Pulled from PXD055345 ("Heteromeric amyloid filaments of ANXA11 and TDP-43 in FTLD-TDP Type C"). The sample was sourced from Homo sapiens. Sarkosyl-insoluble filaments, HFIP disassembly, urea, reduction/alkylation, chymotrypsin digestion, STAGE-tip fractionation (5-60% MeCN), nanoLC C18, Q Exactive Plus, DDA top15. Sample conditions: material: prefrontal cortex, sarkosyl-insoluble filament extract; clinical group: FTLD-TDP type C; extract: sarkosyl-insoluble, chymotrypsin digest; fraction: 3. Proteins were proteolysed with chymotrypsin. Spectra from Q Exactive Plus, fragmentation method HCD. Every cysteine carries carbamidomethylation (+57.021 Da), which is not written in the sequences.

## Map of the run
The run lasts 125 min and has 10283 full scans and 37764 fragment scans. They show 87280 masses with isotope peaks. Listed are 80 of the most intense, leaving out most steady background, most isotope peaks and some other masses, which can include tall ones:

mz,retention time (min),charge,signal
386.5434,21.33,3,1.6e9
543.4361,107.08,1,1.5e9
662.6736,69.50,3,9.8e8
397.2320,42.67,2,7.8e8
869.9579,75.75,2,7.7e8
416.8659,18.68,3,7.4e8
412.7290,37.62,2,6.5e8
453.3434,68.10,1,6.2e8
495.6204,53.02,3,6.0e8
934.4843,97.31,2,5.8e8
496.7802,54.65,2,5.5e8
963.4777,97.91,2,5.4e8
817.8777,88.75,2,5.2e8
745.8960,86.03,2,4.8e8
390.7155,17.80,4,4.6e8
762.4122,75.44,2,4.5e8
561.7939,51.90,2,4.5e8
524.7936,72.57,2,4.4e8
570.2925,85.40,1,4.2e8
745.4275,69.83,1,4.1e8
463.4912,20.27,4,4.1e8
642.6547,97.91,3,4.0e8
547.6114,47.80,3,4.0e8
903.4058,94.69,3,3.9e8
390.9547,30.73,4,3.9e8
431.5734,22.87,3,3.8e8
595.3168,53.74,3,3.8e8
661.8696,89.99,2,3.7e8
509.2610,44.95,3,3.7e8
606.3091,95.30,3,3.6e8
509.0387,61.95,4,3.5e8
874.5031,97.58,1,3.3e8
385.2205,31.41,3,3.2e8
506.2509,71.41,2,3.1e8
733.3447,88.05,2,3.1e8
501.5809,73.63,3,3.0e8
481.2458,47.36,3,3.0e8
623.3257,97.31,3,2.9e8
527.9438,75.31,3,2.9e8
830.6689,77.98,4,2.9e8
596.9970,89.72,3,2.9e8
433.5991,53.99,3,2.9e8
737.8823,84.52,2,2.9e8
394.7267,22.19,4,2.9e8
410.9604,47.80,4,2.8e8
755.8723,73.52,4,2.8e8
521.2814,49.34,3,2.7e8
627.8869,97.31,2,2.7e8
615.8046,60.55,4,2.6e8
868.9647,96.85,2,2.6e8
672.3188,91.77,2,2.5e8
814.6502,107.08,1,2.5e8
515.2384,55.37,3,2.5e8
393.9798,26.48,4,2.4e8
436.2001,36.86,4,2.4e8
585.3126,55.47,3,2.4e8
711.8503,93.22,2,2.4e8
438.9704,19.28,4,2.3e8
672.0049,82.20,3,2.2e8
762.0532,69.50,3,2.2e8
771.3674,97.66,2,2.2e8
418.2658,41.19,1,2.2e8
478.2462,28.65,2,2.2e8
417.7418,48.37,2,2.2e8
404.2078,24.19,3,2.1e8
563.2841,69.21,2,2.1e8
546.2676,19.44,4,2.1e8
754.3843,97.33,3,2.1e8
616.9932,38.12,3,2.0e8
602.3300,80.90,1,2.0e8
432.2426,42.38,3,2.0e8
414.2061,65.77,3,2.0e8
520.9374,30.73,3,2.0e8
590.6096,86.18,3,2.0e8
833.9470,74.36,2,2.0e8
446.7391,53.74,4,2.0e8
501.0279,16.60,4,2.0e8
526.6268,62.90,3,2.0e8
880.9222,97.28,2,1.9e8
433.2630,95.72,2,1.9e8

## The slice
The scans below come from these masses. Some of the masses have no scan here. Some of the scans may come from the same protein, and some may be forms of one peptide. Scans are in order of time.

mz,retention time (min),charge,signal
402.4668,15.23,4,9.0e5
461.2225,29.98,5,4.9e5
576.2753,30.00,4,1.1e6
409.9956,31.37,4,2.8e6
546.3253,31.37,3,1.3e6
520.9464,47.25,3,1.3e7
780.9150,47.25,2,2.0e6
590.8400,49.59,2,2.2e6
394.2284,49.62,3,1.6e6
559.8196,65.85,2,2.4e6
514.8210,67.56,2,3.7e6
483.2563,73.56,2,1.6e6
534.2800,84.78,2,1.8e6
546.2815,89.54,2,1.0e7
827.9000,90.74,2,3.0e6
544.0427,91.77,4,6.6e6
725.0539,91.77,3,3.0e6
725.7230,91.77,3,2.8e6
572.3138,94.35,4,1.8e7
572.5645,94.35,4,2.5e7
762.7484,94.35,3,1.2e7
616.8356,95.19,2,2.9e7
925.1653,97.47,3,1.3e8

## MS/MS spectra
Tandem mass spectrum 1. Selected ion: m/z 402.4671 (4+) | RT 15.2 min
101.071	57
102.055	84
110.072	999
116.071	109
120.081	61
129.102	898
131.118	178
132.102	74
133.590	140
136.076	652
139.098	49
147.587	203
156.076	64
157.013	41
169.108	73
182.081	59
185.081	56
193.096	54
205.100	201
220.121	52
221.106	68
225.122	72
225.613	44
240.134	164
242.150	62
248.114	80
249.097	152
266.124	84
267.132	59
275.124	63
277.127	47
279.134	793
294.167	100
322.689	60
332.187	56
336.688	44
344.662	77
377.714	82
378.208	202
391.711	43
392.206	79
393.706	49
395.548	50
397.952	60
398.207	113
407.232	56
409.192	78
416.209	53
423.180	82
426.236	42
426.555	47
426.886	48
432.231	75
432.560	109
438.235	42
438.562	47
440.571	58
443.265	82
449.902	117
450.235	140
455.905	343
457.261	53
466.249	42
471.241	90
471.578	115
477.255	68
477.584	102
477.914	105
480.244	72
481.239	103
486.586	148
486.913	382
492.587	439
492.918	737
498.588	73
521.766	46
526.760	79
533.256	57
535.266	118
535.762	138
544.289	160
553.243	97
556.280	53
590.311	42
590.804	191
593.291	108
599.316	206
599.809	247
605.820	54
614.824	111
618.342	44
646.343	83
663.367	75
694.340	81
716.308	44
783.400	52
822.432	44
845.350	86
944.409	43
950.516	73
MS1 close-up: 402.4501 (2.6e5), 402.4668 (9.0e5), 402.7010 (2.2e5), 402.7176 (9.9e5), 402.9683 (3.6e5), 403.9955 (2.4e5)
Best candidate: IQHQRIHTGEKPY [50%]; else LQHQRIHTGEKPY [50%]
Leucine and isoleucine cannot be told apart here.
Source protein: Zinc finger protein 135 (ZNF135, P52742) (or a close relative)
Ions assigned (top candidate): y1+ at 182.081 | y2+ at 279.134 | y3+ at 407.232 | y5+ at 593.291 | y6+ at 694.340 | y7++ at 416.209 | y10++ at 614.824 | y11+++ at 455.905 | y12+++ at 498.588 | b2+ at 242.150 | b5+ at 663.367 | b5++ at 332.187 | b7++ at 457.261 | y10-H2O++ at 605.820 | b2-NH3+ at 225.122 | b5-NH3+ at 646.343 | precursor-NH3++++ at 398.207 | Q immonium at 101.071 | E immonium at 102.055 | H immonium at 110.072 | Y immonium at 136.076

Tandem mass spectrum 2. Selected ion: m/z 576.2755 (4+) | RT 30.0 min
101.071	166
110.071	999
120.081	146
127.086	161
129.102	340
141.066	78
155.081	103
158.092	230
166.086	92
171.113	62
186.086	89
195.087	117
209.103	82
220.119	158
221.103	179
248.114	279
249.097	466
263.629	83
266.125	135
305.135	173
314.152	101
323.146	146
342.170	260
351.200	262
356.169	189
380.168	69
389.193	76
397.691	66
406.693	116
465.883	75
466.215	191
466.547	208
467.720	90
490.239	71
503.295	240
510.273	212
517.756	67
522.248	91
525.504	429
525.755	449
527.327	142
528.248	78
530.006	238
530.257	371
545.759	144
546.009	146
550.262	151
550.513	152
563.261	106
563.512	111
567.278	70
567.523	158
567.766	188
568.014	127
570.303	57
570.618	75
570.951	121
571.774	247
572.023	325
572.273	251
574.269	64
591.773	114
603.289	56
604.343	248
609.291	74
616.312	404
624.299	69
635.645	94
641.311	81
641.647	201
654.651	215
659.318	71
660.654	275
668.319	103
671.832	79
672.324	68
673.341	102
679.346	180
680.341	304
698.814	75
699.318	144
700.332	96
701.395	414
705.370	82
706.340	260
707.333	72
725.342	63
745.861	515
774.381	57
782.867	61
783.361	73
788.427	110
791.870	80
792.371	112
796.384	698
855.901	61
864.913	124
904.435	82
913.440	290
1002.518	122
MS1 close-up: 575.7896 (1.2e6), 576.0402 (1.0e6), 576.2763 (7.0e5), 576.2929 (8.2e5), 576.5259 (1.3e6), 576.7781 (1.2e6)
Best candidate: NAHGPPHTMQPDRASPSRQAF [99%]
Source protein: Sickle tail protein homolog (KIAA1217, Q5T5P2)
Ions assigned: y1+ at 166.086 | y6+ at 705.370 | y9++ at 510.273 | y11++ at 616.312 | y12++ at 680.341 | y13++ at 745.861 | y14++ at 796.384 | y15++ at 864.913 | y16++ at 913.440 | y16+++ at 609.291 | y17+++ at 641.647 | y18+++ at 660.654 | y19+++ at 706.340 | y19++++ at 530.006 | b2+ at 186.086 | b3+ at 323.146 | b4+ at 380.168 | b6+ at 574.269 | b7++ at 356.169 | b8++ at 406.693 | y7-H2O+ at 774.381 | y9-NH3+ at 1002.518 | y12-NH3++ at 671.832 | y15-H2O++ at 855.901 | y16-H2O++ at 904.435 | b3-H2O+ at 305.135 | b8-H2O++ at 397.691 | a2+ at 158.092 | precursor-H2O++++ at 571.774 | precursor-NH3++++ at 572.023 | int. AHG at 266.125 | int. HGPP at 389.193 | Q immonium at 101.071 | H immonium at 110.071 | F immonium at 120.081 | y19++++ M+1 at 530.257 | precursor-NH3++++ M+1 at 572.273

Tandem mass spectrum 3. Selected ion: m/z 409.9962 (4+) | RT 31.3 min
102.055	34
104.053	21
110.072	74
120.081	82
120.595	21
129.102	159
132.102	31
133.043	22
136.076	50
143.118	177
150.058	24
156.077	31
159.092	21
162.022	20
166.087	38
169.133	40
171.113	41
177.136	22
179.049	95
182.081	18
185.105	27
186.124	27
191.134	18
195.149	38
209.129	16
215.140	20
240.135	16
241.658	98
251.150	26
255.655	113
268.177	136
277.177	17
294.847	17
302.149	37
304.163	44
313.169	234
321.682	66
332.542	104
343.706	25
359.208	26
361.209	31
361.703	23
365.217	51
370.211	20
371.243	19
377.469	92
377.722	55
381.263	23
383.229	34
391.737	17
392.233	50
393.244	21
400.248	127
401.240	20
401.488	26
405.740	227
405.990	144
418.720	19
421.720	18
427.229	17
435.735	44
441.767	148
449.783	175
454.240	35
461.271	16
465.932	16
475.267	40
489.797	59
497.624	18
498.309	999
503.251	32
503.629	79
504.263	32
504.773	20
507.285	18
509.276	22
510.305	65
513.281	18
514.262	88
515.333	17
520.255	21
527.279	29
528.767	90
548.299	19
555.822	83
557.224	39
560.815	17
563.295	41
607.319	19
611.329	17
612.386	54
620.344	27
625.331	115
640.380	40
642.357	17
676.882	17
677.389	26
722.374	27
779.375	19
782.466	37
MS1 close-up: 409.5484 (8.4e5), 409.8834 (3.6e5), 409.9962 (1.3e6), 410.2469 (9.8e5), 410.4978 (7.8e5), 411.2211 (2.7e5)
Best candidate: KRLEDPVQRQRVL [99%]
Source protein: Sickle tail protein homolog (KIAA1217, Q5T5P2)
Ions assigned: y1+ at 132.102 | y4+ at 515.333 | y6++ at 400.248 | y7++ at 449.783 | y8++ at 498.309 | y8+++ at 332.542 | y9++ at 555.822 | y10++ at 620.344 | y11++ at 676.882 | y12+++ at 503.629 | b5+ at 642.357 | b5++ at 321.682 | b6++ at 370.211 | y6-NH3+ at 782.466 | y6-NH3++ at 391.737 | y8-NH3++ at 489.797 | b2-NH3+ at 268.177 | b3-NH3+ at 381.263 | b3-NH3++ at 191.134 | b4-NH3+ at 510.305 | b4-NH3++ at 255.655 | b5-NH3+ at 625.331 | b5-NH3++ at 313.169 | precursor-NH3++++ at 405.740 | int. RLED at 514.262 | E immonium at 102.055 | precursor-NH3++++ M+1 at 405.990 | y11++ M+1 at 677.389

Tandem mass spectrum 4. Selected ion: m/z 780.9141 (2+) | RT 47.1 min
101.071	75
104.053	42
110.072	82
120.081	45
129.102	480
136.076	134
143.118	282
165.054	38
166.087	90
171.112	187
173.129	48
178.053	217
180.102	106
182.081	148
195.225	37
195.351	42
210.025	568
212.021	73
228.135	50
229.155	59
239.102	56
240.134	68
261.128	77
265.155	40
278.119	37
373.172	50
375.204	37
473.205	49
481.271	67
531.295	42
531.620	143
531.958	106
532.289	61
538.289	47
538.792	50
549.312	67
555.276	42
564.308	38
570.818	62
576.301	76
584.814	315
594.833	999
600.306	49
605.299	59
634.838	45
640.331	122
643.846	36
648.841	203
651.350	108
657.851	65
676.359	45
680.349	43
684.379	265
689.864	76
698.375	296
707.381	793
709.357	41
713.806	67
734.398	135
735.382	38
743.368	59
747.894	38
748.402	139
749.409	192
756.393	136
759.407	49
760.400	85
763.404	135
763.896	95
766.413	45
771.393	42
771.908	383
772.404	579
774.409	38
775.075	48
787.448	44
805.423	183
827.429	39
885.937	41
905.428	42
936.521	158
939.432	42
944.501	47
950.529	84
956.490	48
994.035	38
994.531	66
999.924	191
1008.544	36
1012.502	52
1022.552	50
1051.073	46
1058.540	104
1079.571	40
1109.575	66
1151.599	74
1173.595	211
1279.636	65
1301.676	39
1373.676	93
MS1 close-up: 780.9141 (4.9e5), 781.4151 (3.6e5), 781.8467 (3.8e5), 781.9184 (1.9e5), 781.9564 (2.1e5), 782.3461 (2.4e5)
Best candidate: AVSDLNRAGQRQVF [99%]
Source protein: Pyruvate carboxylase, mitochondrial (PC, P11498)
Ions assigned: y1+ at 166.087 | y2+ at 265.155 | y4+ at 549.312 | y6+ at 734.398 | y7+ at 805.423 | y8++ at 481.271 | y9++ at 538.289 | y10++ at 594.833 | b2+ at 171.112 | b4+ at 373.172 | b6+ at 600.306 | b7+ at 756.393 | b8+ at 827.429 | b10+ at 1012.502 | b11++ at 584.814 | b12++ at 648.841 | b13++ at 698.375 | y3-H2O+ at 375.204 | y4-NH3+ at 532.289 | y8-NH3+ at 944.501 | y9-NH3+ at 1058.540 | y11-NH3++ at 643.846 | y12-NH3+ at 1373.676 | b3-H2O+ at 240.134 | b11-NH3+ at 1151.599 | b11-NH3++ at 576.301 | b12-NH3+ at 1279.636 | b12-NH3++ at 640.331 | b13-NH3++ at 689.864 | a2+ at 143.118 | precursor-H2O++ at 771.908 | precursor-NH3++ at 772.404 | int. LN at 228.135 | Q immonium at 101.071 | F immonium at 120.081 | y9++ M+1 at 538.792

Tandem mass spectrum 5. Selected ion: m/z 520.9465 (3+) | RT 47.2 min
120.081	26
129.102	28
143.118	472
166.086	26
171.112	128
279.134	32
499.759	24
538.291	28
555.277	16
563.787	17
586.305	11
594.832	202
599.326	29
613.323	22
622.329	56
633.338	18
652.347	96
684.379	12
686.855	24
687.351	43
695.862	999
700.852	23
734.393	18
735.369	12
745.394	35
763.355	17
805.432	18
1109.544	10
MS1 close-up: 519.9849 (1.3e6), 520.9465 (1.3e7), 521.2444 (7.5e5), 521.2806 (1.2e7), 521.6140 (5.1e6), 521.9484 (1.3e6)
The same neutral mass as scan 4, in a different charge state and at about the same time. Shared peaks include that scan's b2+, y1+, y6+, y7+, y9++ and y10++.
Best candidate: AVSDLNRAGQRQVF [99%]
Source protein: Pyruvate carboxylase, mitochondrial (PC, P11498)
Ions assigned: y1+ at 166.086 | y6+ at 734.393 | y7+ at 805.432 | y9++ at 538.291 | y10++ at 594.832 | y11++ at 652.347 | y12++ at 695.862 | y13++ at 745.394 | b2+ at 171.112 | y12-H2O++ at 686.855 | y12-NH3++ at 687.351 | a2+ at 143.118 | F immonium at 120.081

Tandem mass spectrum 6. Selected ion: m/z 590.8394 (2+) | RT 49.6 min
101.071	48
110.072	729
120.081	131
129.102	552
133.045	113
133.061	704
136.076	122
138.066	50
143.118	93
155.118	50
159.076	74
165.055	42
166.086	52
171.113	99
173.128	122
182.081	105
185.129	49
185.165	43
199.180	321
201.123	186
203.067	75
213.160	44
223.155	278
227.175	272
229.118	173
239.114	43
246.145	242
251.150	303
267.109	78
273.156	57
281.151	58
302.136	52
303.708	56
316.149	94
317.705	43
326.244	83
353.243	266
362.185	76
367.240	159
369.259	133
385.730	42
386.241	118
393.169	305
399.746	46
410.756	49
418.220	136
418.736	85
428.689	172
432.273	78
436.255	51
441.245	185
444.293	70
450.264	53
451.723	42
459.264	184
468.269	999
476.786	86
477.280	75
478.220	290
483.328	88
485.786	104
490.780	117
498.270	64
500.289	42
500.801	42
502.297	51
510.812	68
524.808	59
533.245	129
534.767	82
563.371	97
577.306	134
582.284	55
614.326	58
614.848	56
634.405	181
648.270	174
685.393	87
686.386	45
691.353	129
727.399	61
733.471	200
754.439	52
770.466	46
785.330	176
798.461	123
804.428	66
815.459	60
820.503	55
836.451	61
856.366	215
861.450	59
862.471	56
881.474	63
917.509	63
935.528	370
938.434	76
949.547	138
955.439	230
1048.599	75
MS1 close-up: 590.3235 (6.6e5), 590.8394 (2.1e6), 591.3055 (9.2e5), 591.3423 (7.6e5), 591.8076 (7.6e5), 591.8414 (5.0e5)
Best candidate: HIKALAVSDLN [99%]
Source protein: Pyruvate carboxylase, mitochondrial (PC, P11498)
Ions assigned: y1+ at 133.061 | y2+ at 246.145 | b2+ at 251.150 | b5+ at 563.371 | b6+ at 634.405 | b6++ at 317.705 | b7+ at 733.471 | b7++ at 367.240 | b8+ at 820.503 | b8++ at 410.756 | b9+ at 935.528 | b9++ at 468.269 | b10++ at 524.808 | y2-NH3+ at 229.118 | b4-H2O+ at 432.273 | b9-H2O+ at 917.509 | b9-H2O++ at 459.264 | a2+ at 223.155 | int. VSD at 302.136 | int. SDL at 316.149 | H immonium at 110.072

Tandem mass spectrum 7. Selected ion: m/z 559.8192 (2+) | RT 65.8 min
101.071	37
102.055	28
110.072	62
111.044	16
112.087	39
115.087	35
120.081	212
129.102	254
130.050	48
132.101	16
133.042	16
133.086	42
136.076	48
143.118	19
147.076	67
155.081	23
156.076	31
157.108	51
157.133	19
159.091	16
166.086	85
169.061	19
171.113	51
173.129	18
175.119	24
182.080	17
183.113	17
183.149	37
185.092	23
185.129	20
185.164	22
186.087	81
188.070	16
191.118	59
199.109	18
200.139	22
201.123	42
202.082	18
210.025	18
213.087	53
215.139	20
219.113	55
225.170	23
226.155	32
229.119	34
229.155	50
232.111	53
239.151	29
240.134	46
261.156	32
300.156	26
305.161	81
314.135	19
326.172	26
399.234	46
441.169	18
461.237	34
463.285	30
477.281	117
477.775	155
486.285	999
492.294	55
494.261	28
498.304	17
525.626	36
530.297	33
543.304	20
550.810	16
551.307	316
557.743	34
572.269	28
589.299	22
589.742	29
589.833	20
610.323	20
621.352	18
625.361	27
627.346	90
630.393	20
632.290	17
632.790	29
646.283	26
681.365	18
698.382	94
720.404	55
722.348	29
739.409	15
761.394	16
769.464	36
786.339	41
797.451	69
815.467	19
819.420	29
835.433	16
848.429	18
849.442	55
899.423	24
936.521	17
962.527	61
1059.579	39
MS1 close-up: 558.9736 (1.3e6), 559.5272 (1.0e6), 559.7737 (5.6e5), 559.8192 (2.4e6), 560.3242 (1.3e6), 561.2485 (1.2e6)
Best candidate: RIEVEAVRF [99%]
Source protein: Sickle tail protein homolog (KIAA1217, Q5T5P2)
Ions assigned: y1+ at 166.086 | y4+ at 492.294 | y6+ at 720.404 | y7+ at 849.442 | y8+ at 962.527 | b3+ at 399.234 | b4+ at 498.304 | b5+ at 627.346 | b6+ at 698.382 | b7+ at 797.451 | b8++ at 477.281 | y2-NH3+ at 305.161 | b5-NH3+ at 610.323 | b8-NH3+ at 936.521 | precursor-H2O++ at 550.810 | precursor-NH3++ at 551.307 | int. VEA at 300.156 | E immonium at 102.055 | R-NH3 immonium at 112.087 | F immonium at 120.081

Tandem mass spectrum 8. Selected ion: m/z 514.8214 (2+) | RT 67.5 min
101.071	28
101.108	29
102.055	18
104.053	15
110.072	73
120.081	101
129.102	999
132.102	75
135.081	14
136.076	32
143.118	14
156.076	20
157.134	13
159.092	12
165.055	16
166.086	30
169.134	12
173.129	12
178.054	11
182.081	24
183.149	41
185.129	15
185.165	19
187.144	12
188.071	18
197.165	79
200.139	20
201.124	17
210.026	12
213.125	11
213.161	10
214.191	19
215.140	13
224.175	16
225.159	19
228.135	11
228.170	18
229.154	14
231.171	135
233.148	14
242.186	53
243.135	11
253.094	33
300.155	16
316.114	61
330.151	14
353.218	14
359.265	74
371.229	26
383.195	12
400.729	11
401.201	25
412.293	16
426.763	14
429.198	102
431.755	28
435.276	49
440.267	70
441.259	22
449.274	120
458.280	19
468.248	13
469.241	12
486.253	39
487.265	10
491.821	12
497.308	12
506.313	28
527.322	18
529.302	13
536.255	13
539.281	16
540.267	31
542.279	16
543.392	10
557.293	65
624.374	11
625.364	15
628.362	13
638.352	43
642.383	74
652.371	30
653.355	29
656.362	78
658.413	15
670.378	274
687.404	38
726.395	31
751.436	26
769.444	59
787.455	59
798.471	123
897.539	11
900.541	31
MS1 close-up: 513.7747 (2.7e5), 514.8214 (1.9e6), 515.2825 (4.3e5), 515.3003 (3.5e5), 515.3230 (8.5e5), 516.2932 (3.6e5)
Best candidate: KIEDAIKVL [99%]
Source protein: Diphosphoinositol polyphosphate phosphohydrolase 1 (NUDT3, O95989)
Ions assigned: y1+ at 132.102 | y2+ at 231.171 | y3+ at 359.265 | y5+ at 543.392 | y6+ at 658.413 | y7+ at 787.455 | y8+ at 900.541 | b2+ at 242.186 | b3+ at 371.229 | b4+ at 486.253 | b5+ at 557.293 | b6+ at 670.378 | b7+ at 798.471 | b8+ at 897.539 | b8++ at 449.274 | y2-H2O+ at 213.161 | y7-H2O+ at 769.444 | b2-H2O+ at 224.175 | b2-NH3+ at 225.159 | b3-H2O+ at 353.218 | b4-H2O+ at 468.248 | b5-H2O+ at 539.281 | b5-NH3+ at 540.267 | b6-H2O+ at 652.371 | b6-NH3+ at 653.355 | b8-H2O++ at 440.267 | a1+ at 101.108 | a2+ at 214.191 | a5+ at 529.302 | a6+ at 642.383 | precursor-NH3++ at 506.313 | int. DAI at 300.155 | int. EDA at 316.114 | int. AIKV at 412.293 | int. IEDA at 429.198 | E immonium at 102.055

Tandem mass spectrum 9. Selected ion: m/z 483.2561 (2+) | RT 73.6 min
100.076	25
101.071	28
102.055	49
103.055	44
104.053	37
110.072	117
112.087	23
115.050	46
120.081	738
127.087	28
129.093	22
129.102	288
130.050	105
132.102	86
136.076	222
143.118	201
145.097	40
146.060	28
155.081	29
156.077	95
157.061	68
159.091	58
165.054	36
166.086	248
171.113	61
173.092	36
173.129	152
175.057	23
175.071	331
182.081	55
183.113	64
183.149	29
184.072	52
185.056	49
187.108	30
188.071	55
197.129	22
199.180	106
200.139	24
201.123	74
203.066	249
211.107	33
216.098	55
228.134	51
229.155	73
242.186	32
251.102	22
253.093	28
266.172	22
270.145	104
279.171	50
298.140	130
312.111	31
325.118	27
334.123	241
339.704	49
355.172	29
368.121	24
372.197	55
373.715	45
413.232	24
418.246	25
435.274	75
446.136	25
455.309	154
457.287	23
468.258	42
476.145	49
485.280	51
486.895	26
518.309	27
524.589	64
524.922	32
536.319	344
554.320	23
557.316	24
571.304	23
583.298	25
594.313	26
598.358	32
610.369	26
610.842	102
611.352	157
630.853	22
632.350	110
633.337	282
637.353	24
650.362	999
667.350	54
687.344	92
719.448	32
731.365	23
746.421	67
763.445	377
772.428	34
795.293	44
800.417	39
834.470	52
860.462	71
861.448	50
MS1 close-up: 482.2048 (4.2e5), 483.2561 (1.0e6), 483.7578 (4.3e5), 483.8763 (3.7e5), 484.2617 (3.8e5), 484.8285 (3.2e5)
Best candidate: DSLNTRLF [99%]
Source protein: Pyruvate carboxylase, mitochondrial (PC, P11498)
Ions assigned: y1+ at 166.086 | y2+ at 279.171 | y3+ at 435.274 | y4+ at 536.319 | y5+ at 650.362 | y6+ at 763.445 | b2+ at 203.066 | b6+ at 687.344 | y3-NH3+ at 418.246 | y4-H2O+ at 518.309 | y5-H2O+ at 632.350 | y5-NH3+ at 633.337 | y6-NH3+ at 746.421 | y6-NH3++ at 373.715 | b2-H2O+ at 185.056 | b3-H2O+ at 298.140 | a2+ at 175.071 | int. SL-CO at 173.129 | int. SL-H2O at 183.113 | int. LN-CO at 200.139 | int. SL at 201.123 | int. NT at 216.098 | int. LN at 228.134 | int. NTR at 372.197 | int. LNTR at 485.280 | R-NH3 immonium at 112.087 | F immonium at 120.081

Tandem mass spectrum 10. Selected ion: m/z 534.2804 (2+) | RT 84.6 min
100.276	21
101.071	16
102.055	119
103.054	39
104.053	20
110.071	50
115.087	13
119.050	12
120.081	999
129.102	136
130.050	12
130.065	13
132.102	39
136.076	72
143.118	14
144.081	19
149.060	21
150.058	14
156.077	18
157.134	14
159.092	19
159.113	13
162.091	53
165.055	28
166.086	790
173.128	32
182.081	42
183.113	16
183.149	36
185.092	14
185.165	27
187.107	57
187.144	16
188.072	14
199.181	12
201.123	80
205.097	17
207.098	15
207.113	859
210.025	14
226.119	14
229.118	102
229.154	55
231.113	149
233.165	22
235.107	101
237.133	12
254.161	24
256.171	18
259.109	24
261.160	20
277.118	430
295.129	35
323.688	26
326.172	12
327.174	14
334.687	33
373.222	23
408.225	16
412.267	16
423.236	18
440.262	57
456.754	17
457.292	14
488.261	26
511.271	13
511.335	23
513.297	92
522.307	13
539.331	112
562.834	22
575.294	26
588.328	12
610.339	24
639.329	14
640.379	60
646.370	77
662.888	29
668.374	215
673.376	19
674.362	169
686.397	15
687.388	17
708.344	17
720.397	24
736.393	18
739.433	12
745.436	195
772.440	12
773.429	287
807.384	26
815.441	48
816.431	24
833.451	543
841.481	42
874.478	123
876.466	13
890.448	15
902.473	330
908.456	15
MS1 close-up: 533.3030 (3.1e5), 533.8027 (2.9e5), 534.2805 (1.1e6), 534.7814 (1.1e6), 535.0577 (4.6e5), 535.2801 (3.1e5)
Best candidate: SFPRSVVEF [99%]
Source protein: Pyruvate carboxylase, mitochondrial (PC, P11498)
Ions assigned: y1+ at 166.086 | y2+ at 295.129 | y6+ at 736.393 | y7+ at 833.451 | b2+ at 235.107 | b4+ at 488.261 | b5+ at 575.294 | b6+ at 674.362 | b7+ at 773.429 | b8+ at 902.473 | y2-H2O+ at 277.118 | y7-H2O+ at 815.441 | y7-NH3+ at 816.431 | y7-H2O++ at 408.225 | a2+ at 207.113 | a6+ at 646.370 | a7+ at 745.436 | a8+ at 874.478 | int. SV-CO at 159.113 | int. SV at 187.107 | int. VE-CO at 201.123 | int. VE at 229.118 | int. PR at 254.161 | int. PRSV at 440.262 | int. PRSVV at 539.331 | int. PRSVVE at 668.374 | E immonium at 102.055 | F immonium at 120.081

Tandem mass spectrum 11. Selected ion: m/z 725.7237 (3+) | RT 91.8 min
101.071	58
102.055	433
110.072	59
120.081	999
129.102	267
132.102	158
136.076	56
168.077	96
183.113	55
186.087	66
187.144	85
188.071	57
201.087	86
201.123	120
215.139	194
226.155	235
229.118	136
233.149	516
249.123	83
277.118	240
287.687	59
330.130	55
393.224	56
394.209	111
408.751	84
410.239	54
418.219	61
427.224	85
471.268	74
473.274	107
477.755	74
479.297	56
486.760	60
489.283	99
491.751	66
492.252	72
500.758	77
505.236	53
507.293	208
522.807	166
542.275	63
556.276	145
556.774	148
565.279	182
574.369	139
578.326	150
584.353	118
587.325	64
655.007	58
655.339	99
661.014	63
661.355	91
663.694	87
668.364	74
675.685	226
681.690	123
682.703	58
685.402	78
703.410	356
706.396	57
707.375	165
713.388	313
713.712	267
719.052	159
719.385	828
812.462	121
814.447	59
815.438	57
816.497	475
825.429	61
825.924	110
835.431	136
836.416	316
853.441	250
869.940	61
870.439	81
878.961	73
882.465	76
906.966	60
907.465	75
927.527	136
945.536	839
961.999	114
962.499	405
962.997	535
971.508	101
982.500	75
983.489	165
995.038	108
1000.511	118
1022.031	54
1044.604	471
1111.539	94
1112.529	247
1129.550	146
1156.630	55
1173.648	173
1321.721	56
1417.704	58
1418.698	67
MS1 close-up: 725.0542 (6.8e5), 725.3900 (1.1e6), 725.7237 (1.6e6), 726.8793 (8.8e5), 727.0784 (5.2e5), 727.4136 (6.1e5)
Best candidate: QGPKIAEEFEVELERGKTL at M+2 [99%]
Source protein: Pyruvate carboxylase, mitochondrial (PC, P11498)
Ions assigned: y1+ at 132.102 | y2+ at 233.149 | y5+ at 574.369 | y5++ at 287.687 | y6+ at 703.410 | y7+ at 816.497 | y7++ at 408.751 | y8+ at 945.536 | y8++ at 473.274 | y9+ at 1044.604 | y9++ at 522.807 | y10+ at 1173.648 | y10++ at 587.325 | y14++ at 825.429 | b2+ at 186.087 | b8+ at 853.441 | b8++ at 427.224 | b9+ at 1000.511 | b9++ at 500.758 | b10+ at 1129.550 | b10++ at 565.279 | b16++ at 906.966 | y2-H2O+ at 215.139 | y4-NH3++ at 201.123 | y6-H2O+ at 685.402 | y8-H2O+ at 927.527 | y10-NH3+ at 1156.630 | b2-H2O+ at 168.077 | b4-H2O+ at 393.224 | b4-NH3+ at 394.209 | b5-NH3+ at 507.293 | b6-NH3+ at 578.326 | b7-NH3+ at 707.375 | b8-H2O+ at 835.431 | b8-NH3+ at 836.416 | b8-H2O++ at 418.219 | b9-H2O+ at 982.500 | b9-NH3+ at 983.489 | b9-H2O++ at 491.751 | b10-H2O+ at 1111.539 | b10-NH3+ at 1112.529 | b10-H2O++ at 556.276 | b15-NH3++ at 869.940 | b17-H2O++ at 961.999 | b17-NH3++ at 962.499 | a1+ at 101.071 | precursor-H2O+++ at 719.052 | precursor-NH3+++ at 719.385 | int. AE at 201.087 | int. PK at 226.155 | int. EV at 229.118 | int. EF-CO at 249.123 | int. EF at 277.118 | int. AEE at 330.130 | int. ERGK at 471.268 | int. PKIAEE at 668.364 | E immonium at 102.055 | F immonium at 120.081 | b9-H2O++ M+1 at 492.252 | b10-H2O++ M+1 at 556.774 | y14++ M+1 at 825.924 | b15-NH3++ M+1 at 870.439 | b16++ M+1 at 907.465 | b17-NH3++ M+1 at 962.997

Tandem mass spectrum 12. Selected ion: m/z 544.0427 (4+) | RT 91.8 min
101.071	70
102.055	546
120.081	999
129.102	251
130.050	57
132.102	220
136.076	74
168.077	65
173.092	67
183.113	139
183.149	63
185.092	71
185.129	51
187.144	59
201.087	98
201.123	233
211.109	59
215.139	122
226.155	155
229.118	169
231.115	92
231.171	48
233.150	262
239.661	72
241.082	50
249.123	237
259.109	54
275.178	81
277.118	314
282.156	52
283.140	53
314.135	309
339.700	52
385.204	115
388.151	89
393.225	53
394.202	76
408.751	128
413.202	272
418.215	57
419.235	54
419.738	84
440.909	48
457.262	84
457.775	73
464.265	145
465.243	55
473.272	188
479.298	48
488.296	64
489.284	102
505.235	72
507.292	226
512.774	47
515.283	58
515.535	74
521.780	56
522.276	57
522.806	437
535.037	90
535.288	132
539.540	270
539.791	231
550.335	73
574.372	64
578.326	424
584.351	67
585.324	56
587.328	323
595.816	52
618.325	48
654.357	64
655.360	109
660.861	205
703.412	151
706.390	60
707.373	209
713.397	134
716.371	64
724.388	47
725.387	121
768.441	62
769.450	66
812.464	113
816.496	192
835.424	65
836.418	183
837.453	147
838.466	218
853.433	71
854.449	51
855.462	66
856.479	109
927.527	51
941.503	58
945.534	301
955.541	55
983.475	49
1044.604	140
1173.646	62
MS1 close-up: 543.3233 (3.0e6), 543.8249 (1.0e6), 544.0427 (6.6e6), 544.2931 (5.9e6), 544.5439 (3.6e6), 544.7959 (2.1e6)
Best candidate: QGPKIAEEFEVELERGKTL [99%]
Source protein: Pyruvate carboxylase, mitochondrial (PC, P11498)
Ions assigned: y1+ at 132.102 | y2+ at 233.150 | y5+ at 574.372 | y6+ at 703.412 | y7+ at 816.496 | y7++ at 408.751 | y8+ at 945.534 | y8++ at 473.272 | y9+ at 1044.604 | y9++ at 522.806 | y10+ at 1173.646 | y10++ at 587.328 | y11++ at 660.861 | y11+++ at 440.909 | y12++ at 725.387 | b3+ at 283.140 | b8+ at 853.433 | y2-H2O+ at 215.139 | y4-NH3++ at 201.123 | y8-H2O+ at 927.527 | y8-H2O++ at 464.265 | y12-H2O++ at 716.371 | b2-H2O+ at 168.077 | b4-H2O+ at 393.225 | b5-NH3+ at 507.292 | b6-NH3+ at 578.326 | b7-H2O+ at 706.390 | b7-NH3+ at 707.373 | b8-H2O+ at 835.424 | b8-NH3+ at 836.418 | b8-H2O++ at 418.215 | b9-NH3+ at 983.475 | a1+ at 101.071 | precursor-H2O++++ at 539.540 | precursor-NH3++++ at 539.791 | int. AE-CO at 173.092 | int. IA at 185.129 | int. AE at 201.087 | int. EV-H2O at 211.109 | int. PK at 226.155 | int. EV at 229.118 | int. EF-CO at 249.123 | int. EF-H2O at 259.109 | int. EF at 277.118 | E immonium at 102.055 | F immonium at 120.081

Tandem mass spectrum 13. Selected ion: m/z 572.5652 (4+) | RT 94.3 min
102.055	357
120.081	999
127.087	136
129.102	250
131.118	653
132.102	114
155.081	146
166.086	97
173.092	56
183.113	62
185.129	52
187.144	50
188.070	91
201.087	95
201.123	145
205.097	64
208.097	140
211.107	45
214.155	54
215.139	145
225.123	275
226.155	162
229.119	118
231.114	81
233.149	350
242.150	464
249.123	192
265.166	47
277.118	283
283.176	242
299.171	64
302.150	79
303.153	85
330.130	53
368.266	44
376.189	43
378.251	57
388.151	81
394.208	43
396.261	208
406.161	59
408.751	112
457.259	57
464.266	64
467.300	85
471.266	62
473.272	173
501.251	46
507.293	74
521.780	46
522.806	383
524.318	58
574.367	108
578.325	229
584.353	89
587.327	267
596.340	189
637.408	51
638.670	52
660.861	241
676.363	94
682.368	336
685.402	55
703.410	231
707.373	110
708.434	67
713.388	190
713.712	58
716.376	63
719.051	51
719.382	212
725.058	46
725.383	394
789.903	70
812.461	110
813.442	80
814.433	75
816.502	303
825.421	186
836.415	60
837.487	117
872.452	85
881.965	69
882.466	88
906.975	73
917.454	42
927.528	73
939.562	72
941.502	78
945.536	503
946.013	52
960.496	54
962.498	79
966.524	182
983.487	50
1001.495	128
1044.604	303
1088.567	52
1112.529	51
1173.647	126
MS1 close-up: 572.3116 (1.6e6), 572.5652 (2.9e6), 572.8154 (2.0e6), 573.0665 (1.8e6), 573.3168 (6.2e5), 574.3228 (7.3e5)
Best candidate: LQGPKIAEEFEVELERGKTL at M+1 [99%]
Source protein: Pyruvate carboxylase, mitochondrial (PC, P11498)
Ions assigned: y1+ at 132.102 | y2+ at 233.149 | y5+ at 574.367 | y6+ at 703.410 | y7++ at 408.751 | y8+ at 945.536 | y8++ at 473.272 | y9+ at 1044.604 | y9++ at 522.806 | y10+ at 1173.647 | y10++ at 587.327 | y11++ at 660.861 | y12++ at 725.383 | y13++ at 789.903 | y14++ at 825.421 | y15++ at 881.965 | y16++ at 946.013 | y18+++ at 682.368 | y19+++ at 725.058 | b2+ at 242.150 | b3+ at 299.171 | b5+ at 524.318 | b6+ at 637.408 | b7+ at 708.434 | b8+ at 837.487 | b9+ at 966.524 | b19+++ at 719.051 | y2-H2O+ at 215.139 | y4-NH3++ at 201.123 | y6-H2O+ at 685.402 | y8-H2O+ at 927.528 | y8-H2O++ at 464.266 | y10-H2O++ at 578.325 | y12-H2O++ at 716.376 | b2-NH3+ at 225.123 | b5-NH3+ at 507.293 | a2+ at 214.155 | int. GP-CO at 127.087 | int. GP at 155.081 | int. AE-CO at 173.092 | int. IA at 185.129 | int. AE at 201.087 | int. EV-H2O at 211.107 | int. PK at 226.155 | int. EV at 229.119 | int. EF-CO at 249.123 | int. EF at 277.118 | int. GPK at 283.176 | int. AEE at 330.130 | int. FEV at 376.189 | int. EEF-H2O at 388.151 | int. GPKI at 396.261 | int. EEF at 406.161 | int. ERGK at 471.266 | E immonium at 102.055 | F immonium at 120.081 | b19+++ M+1 at 719.382 | y15++ M+1 at 882.466

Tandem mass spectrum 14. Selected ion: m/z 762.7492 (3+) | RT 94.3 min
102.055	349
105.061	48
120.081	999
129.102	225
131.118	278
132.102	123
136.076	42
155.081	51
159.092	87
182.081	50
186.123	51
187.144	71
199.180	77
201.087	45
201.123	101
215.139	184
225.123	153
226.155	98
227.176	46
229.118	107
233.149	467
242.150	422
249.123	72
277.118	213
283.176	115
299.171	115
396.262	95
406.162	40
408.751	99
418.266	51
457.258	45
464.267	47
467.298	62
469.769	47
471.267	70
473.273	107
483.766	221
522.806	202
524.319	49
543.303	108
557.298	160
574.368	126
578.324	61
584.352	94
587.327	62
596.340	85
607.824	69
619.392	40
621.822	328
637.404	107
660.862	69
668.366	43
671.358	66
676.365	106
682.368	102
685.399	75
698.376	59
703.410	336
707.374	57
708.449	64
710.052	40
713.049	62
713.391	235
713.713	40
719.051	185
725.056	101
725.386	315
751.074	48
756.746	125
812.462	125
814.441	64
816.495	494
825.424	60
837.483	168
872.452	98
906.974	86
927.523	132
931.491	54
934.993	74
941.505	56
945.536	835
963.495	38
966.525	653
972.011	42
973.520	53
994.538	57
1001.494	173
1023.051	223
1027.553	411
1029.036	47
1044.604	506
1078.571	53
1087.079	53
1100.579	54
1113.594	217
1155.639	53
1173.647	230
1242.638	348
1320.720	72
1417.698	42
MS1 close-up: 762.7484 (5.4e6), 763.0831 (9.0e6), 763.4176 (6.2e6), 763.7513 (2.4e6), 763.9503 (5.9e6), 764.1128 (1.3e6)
Against scan 12, the neutral mass is about 113.08 Da heavier. Shared peaks include that scan's y8+, y8++, y9+, y9++, y10+, y10++, y11++ and y12++. Shifted by that mass: scan 12's b8+ to 966.525 (b9+ here).
Best candidate: LQGPKIAEEFEVELERGKTL [99%]
Source protein: Pyruvate carboxylase, mitochondrial (PC, P11498)
Ions assigned: y1+ at 132.102 | y2+ at 233.149 | y4+ at 418.266 | y5+ at 574.368 | y6+ at 703.410 | y7+ at 816.495 | y7++ at 408.751 | y8+ at 945.536 | y8++ at 473.273 | y9+ at 1044.604 | y9++ at 522.806 | y10+ at 1173.647 | y10++ at 587.327 | y11+ at 1320.720 | y11++ at 660.862 | y12++ at 725.386 | y14++ at 825.424 | y17++ at 994.538 | y18++ at 1023.051 | y18+++ at 682.368 | y19++ at 1087.079 | y19+++ at 725.056 | b2+ at 242.150 | b3+ at 299.171 | b5+ at 524.319 | b6+ at 637.404 | b8+ at 837.483 | b9+ at 966.525 | b9++ at 483.766 | b10+ at 1113.594 | b10++ at 557.298 | b11+ at 1242.638 | b11++ at 621.822 | b12++ at 671.358 | b16++ at 934.993 | b17++ at 963.495 | b18++ at 1027.553 | y2-H2O+ at 215.139 | y4-NH3++ at 201.123 | y6-H2O+ at 685.399 | y8-H2O+ at 927.523 | y8-H2O++ at 464.267 | y10-H2O+ at 1155.639 | y10-H2O++ at 578.324 | y19-NH3++ at 1078.571 | b2-NH3+ at 225.123 | b6-H2O+ at 619.392 | precursor-H2O+++ at 756.746 | int. GP at 155.081 | int. GK at 186.123 | int. AE at 201.087 | int. PK at 226.155 | int. EV at 229.118 | int. EF-CO at 249.123 | int. EF at 277.118 | int. GPK at 283.176 | int. GPKI at 396.262 | int. EEF at 406.162 | int. ERGK at 471.267 | int. PKIAEE at 668.366 | E immonium at 102.055 | F immonium at 120.081

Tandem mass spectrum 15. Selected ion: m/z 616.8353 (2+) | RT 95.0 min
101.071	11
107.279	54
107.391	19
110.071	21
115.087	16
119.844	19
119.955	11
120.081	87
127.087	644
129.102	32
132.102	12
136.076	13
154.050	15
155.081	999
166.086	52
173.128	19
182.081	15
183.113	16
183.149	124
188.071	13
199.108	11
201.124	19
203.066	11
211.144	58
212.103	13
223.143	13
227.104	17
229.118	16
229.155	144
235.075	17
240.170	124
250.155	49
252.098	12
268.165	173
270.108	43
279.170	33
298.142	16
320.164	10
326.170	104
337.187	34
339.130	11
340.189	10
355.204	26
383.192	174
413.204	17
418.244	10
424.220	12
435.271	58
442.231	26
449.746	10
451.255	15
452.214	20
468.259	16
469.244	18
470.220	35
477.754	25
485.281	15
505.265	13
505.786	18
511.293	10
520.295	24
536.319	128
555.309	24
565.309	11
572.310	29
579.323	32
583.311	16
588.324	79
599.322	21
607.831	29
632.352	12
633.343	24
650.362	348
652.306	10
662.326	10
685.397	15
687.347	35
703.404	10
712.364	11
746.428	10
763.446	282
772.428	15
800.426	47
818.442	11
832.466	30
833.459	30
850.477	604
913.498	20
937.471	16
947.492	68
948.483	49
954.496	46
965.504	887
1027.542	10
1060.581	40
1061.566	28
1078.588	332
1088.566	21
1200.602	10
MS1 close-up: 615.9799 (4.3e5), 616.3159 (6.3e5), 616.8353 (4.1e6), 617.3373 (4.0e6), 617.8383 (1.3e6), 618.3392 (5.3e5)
Relative to scan 9, this peptide measures about 267.16 Da heavier. Shared peaks include scan 9's y1+, y2+, y3+, y4+, y5+ and y6+. Shifted by that mass: that scan's b2+ to 470.220 (b5+ here), b6+ to 954.496 (b9+ here).
Best candidate: GPLDSLNTRLF [99%]
Source protein: Pyruvate carboxylase, mitochondrial (PC, P11498)
Ions assigned: y1+ at 166.086 | y2+ at 279.170 | y3+ at 435.271 | y4+ at 536.319 | y5+ at 650.362 | y6+ at 763.446 | y7+ at 850.477 | y8+ at 965.504 | y9+ at 1078.588 | y10++ at 588.324 | b2+ at 155.081 | b3+ at 268.165 | b4+ at 383.192 | b5+ at 470.220 | b6+ at 583.311 | b9+ at 954.496 | b9++ at 477.754 | y3-NH3+ at 418.244 | y5-H2O+ at 632.352 | y7-H2O+ at 832.466 | y7-NH3+ at 833.459 | y8-H2O+ at 947.492 | y8-NH3+ at 948.483 | y9-H2O+ at 1060.581 | y9-NH3+ at 1061.566 | y10-H2O++ at 579.323 | b3-H2O+ at 250.155 | b5-H2O+ at 452.214 | b9-NH3+ at 937.471 | b9-NH3++ at 469.244 | a2+ at 127.087 | a3+ at 240.170 | a5+ at 442.231 | a6+ at 555.309 | precursor-H2O++ at 607.831 | int. SL-CO at 173.128 | int. SL-H2O at 183.113 | int. PL-CO at 183.149 | int. SL at 201.124 | int. DS at 203.066 | int. PL at 211.144 | int. LD at 229.118 | int. PLD at 326.170 | int. PLDS at 413.204 | int. LNTR at 485.281 | F immonium at 120.081

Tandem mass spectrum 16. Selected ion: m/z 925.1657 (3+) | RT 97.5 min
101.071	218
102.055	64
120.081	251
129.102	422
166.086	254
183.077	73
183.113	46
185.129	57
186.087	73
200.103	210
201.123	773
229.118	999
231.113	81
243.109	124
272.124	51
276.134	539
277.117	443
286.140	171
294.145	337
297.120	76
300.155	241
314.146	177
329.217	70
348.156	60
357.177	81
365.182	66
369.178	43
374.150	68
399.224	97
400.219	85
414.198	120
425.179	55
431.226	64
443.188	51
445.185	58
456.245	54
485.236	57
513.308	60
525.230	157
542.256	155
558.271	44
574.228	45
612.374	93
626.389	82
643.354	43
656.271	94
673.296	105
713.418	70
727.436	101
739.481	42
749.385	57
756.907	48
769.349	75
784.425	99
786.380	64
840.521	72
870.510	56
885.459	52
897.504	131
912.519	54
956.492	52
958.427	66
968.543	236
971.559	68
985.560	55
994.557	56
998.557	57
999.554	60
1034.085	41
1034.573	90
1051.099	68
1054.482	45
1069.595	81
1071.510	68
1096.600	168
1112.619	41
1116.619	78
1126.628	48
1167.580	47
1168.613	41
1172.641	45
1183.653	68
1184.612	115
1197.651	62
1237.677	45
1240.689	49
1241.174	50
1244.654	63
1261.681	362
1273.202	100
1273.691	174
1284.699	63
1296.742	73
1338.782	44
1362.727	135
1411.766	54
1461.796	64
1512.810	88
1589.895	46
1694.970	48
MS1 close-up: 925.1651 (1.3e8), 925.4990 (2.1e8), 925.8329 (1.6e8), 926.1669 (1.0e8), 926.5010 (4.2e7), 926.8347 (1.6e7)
Best candidate: VEANQMLGDLIKVTPSSKIVGDLAQF [99%]
Source protein: Pyruvate carboxylase, mitochondrial (PC, P11498)
Ions assigned: y1+ at 166.086 | y2+ at 294.145 | y3+ at 365.182 | y7+ at 749.385 | y12+ at 1261.681 | y13+ at 1362.727 | y14+ at 1461.796 | y15+ at 1589.895 | y19++ at 994.557 | y20++ at 1051.099 | y21++ at 1116.619 | y23++ at 1237.677 | b2+ at 229.118 | b3+ at 300.155 | b4+ at 414.198 | b5+ at 542.256 | b6+ at 673.296 | b7+ at 786.380 | b9+ at 958.427 | b10+ at 1071.510 | b13+ at 1411.766 | b14+ at 1512.810 | b14++ at 756.907 | y2-H2O+ at 276.134 | y2-NH3+ at 277.117 | y3-NH3+ at 348.156 | y12-NH3+ at 1244.654 | y19-H2O++ at 985.560 | b5-NH3+ at 525.230 | b6-NH3+ at 656.271 | b7-NH3+ at 769.349 | b10-NH3+ at 1054.482 | b11-NH3+ at 1167.580 | a2+ at 201.123 | int. LA at 185.129 | int. AN at 186.087 | int. AQ at 200.103 | int. NQ at 243.109 | int. PSS at 272.124 | int. LGD at 286.140 | int. ANQ at 314.146 | int. KVT at 329.217 | int. GDLA at 357.177 | int. NQM at 374.150 | int. LGDL at 399.224 | int. PSSK at 400.219 | int. EANQ at 443.188 | int. ANQM at 445.185 | int. PSSKIV at 612.374 | Q immonium at 101.071 | E immonium at 102.055 | F immonium at 120.081

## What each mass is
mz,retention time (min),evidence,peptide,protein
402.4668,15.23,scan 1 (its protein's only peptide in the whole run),IQHQRIHTGEKPY (I or L uncertain),ZNF135 (or a close relative) (rests on one peptide)
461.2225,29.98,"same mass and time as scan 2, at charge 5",NAHGPPHTMQPDRASPSRQAF,KIAA1217
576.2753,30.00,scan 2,NAHGPPHTMQPDRASPSRQAF,KIAA1217
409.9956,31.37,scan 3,KRLEDPVQRQRVL,KIAA1217
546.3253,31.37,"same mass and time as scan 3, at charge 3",KRLEDPVQRQRVL,KIAA1217
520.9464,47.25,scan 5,AVSDLNRAGQRQVF,PC
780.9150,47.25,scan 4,AVSDLNRAGQRQVF,PC
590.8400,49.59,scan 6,HIKALAVSDLN,PC
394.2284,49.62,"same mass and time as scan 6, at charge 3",HIKALAVSDLN,PC
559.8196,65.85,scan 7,RIEVEAVRF,KIAA1217
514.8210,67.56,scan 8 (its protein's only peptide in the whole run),KIEDAIKVL,NUDT3 (rests on one peptide)
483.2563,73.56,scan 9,DSLNTRLF,PC
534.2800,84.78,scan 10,SFPRSVVEF,PC
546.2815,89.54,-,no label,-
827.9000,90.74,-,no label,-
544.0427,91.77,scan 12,QGPKIAEEFEVELERGKTL,PC
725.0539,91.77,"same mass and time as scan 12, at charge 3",QGPKIAEEFEVELERGKTL,PC
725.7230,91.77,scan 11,QGPKIAEEFEVELERGKTL at M+2,PC
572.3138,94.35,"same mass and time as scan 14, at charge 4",LQGPKIAEEFEVELERGKTL,PC
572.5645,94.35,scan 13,LQGPKIAEEFEVELERGKTL at M+1,PC
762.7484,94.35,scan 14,LQGPKIAEEFEVELERGKTL,PC
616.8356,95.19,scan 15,GPLDSLNTRLF,PC
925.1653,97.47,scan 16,VEANQMLGDLIKVTPSSKIVGDLAQF,PC

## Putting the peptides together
- Scans 2, 3 and 7: 3 peptides of Sickle tail protein homolog (KIAA1217, Q5T5P2). These scans cover residues 491-511, 694-706 and 784-792 of its 1943 residues.
- Scans 4, 5, 6, 9, 10, 11, 12, 13, 14, 15 and 16: 8 peptides of Pyruvate carboxylase, mitochondrial (PC, P11498). These scans cover residues 895-920, 939-947 and 1028-1077 of its 1178 residues.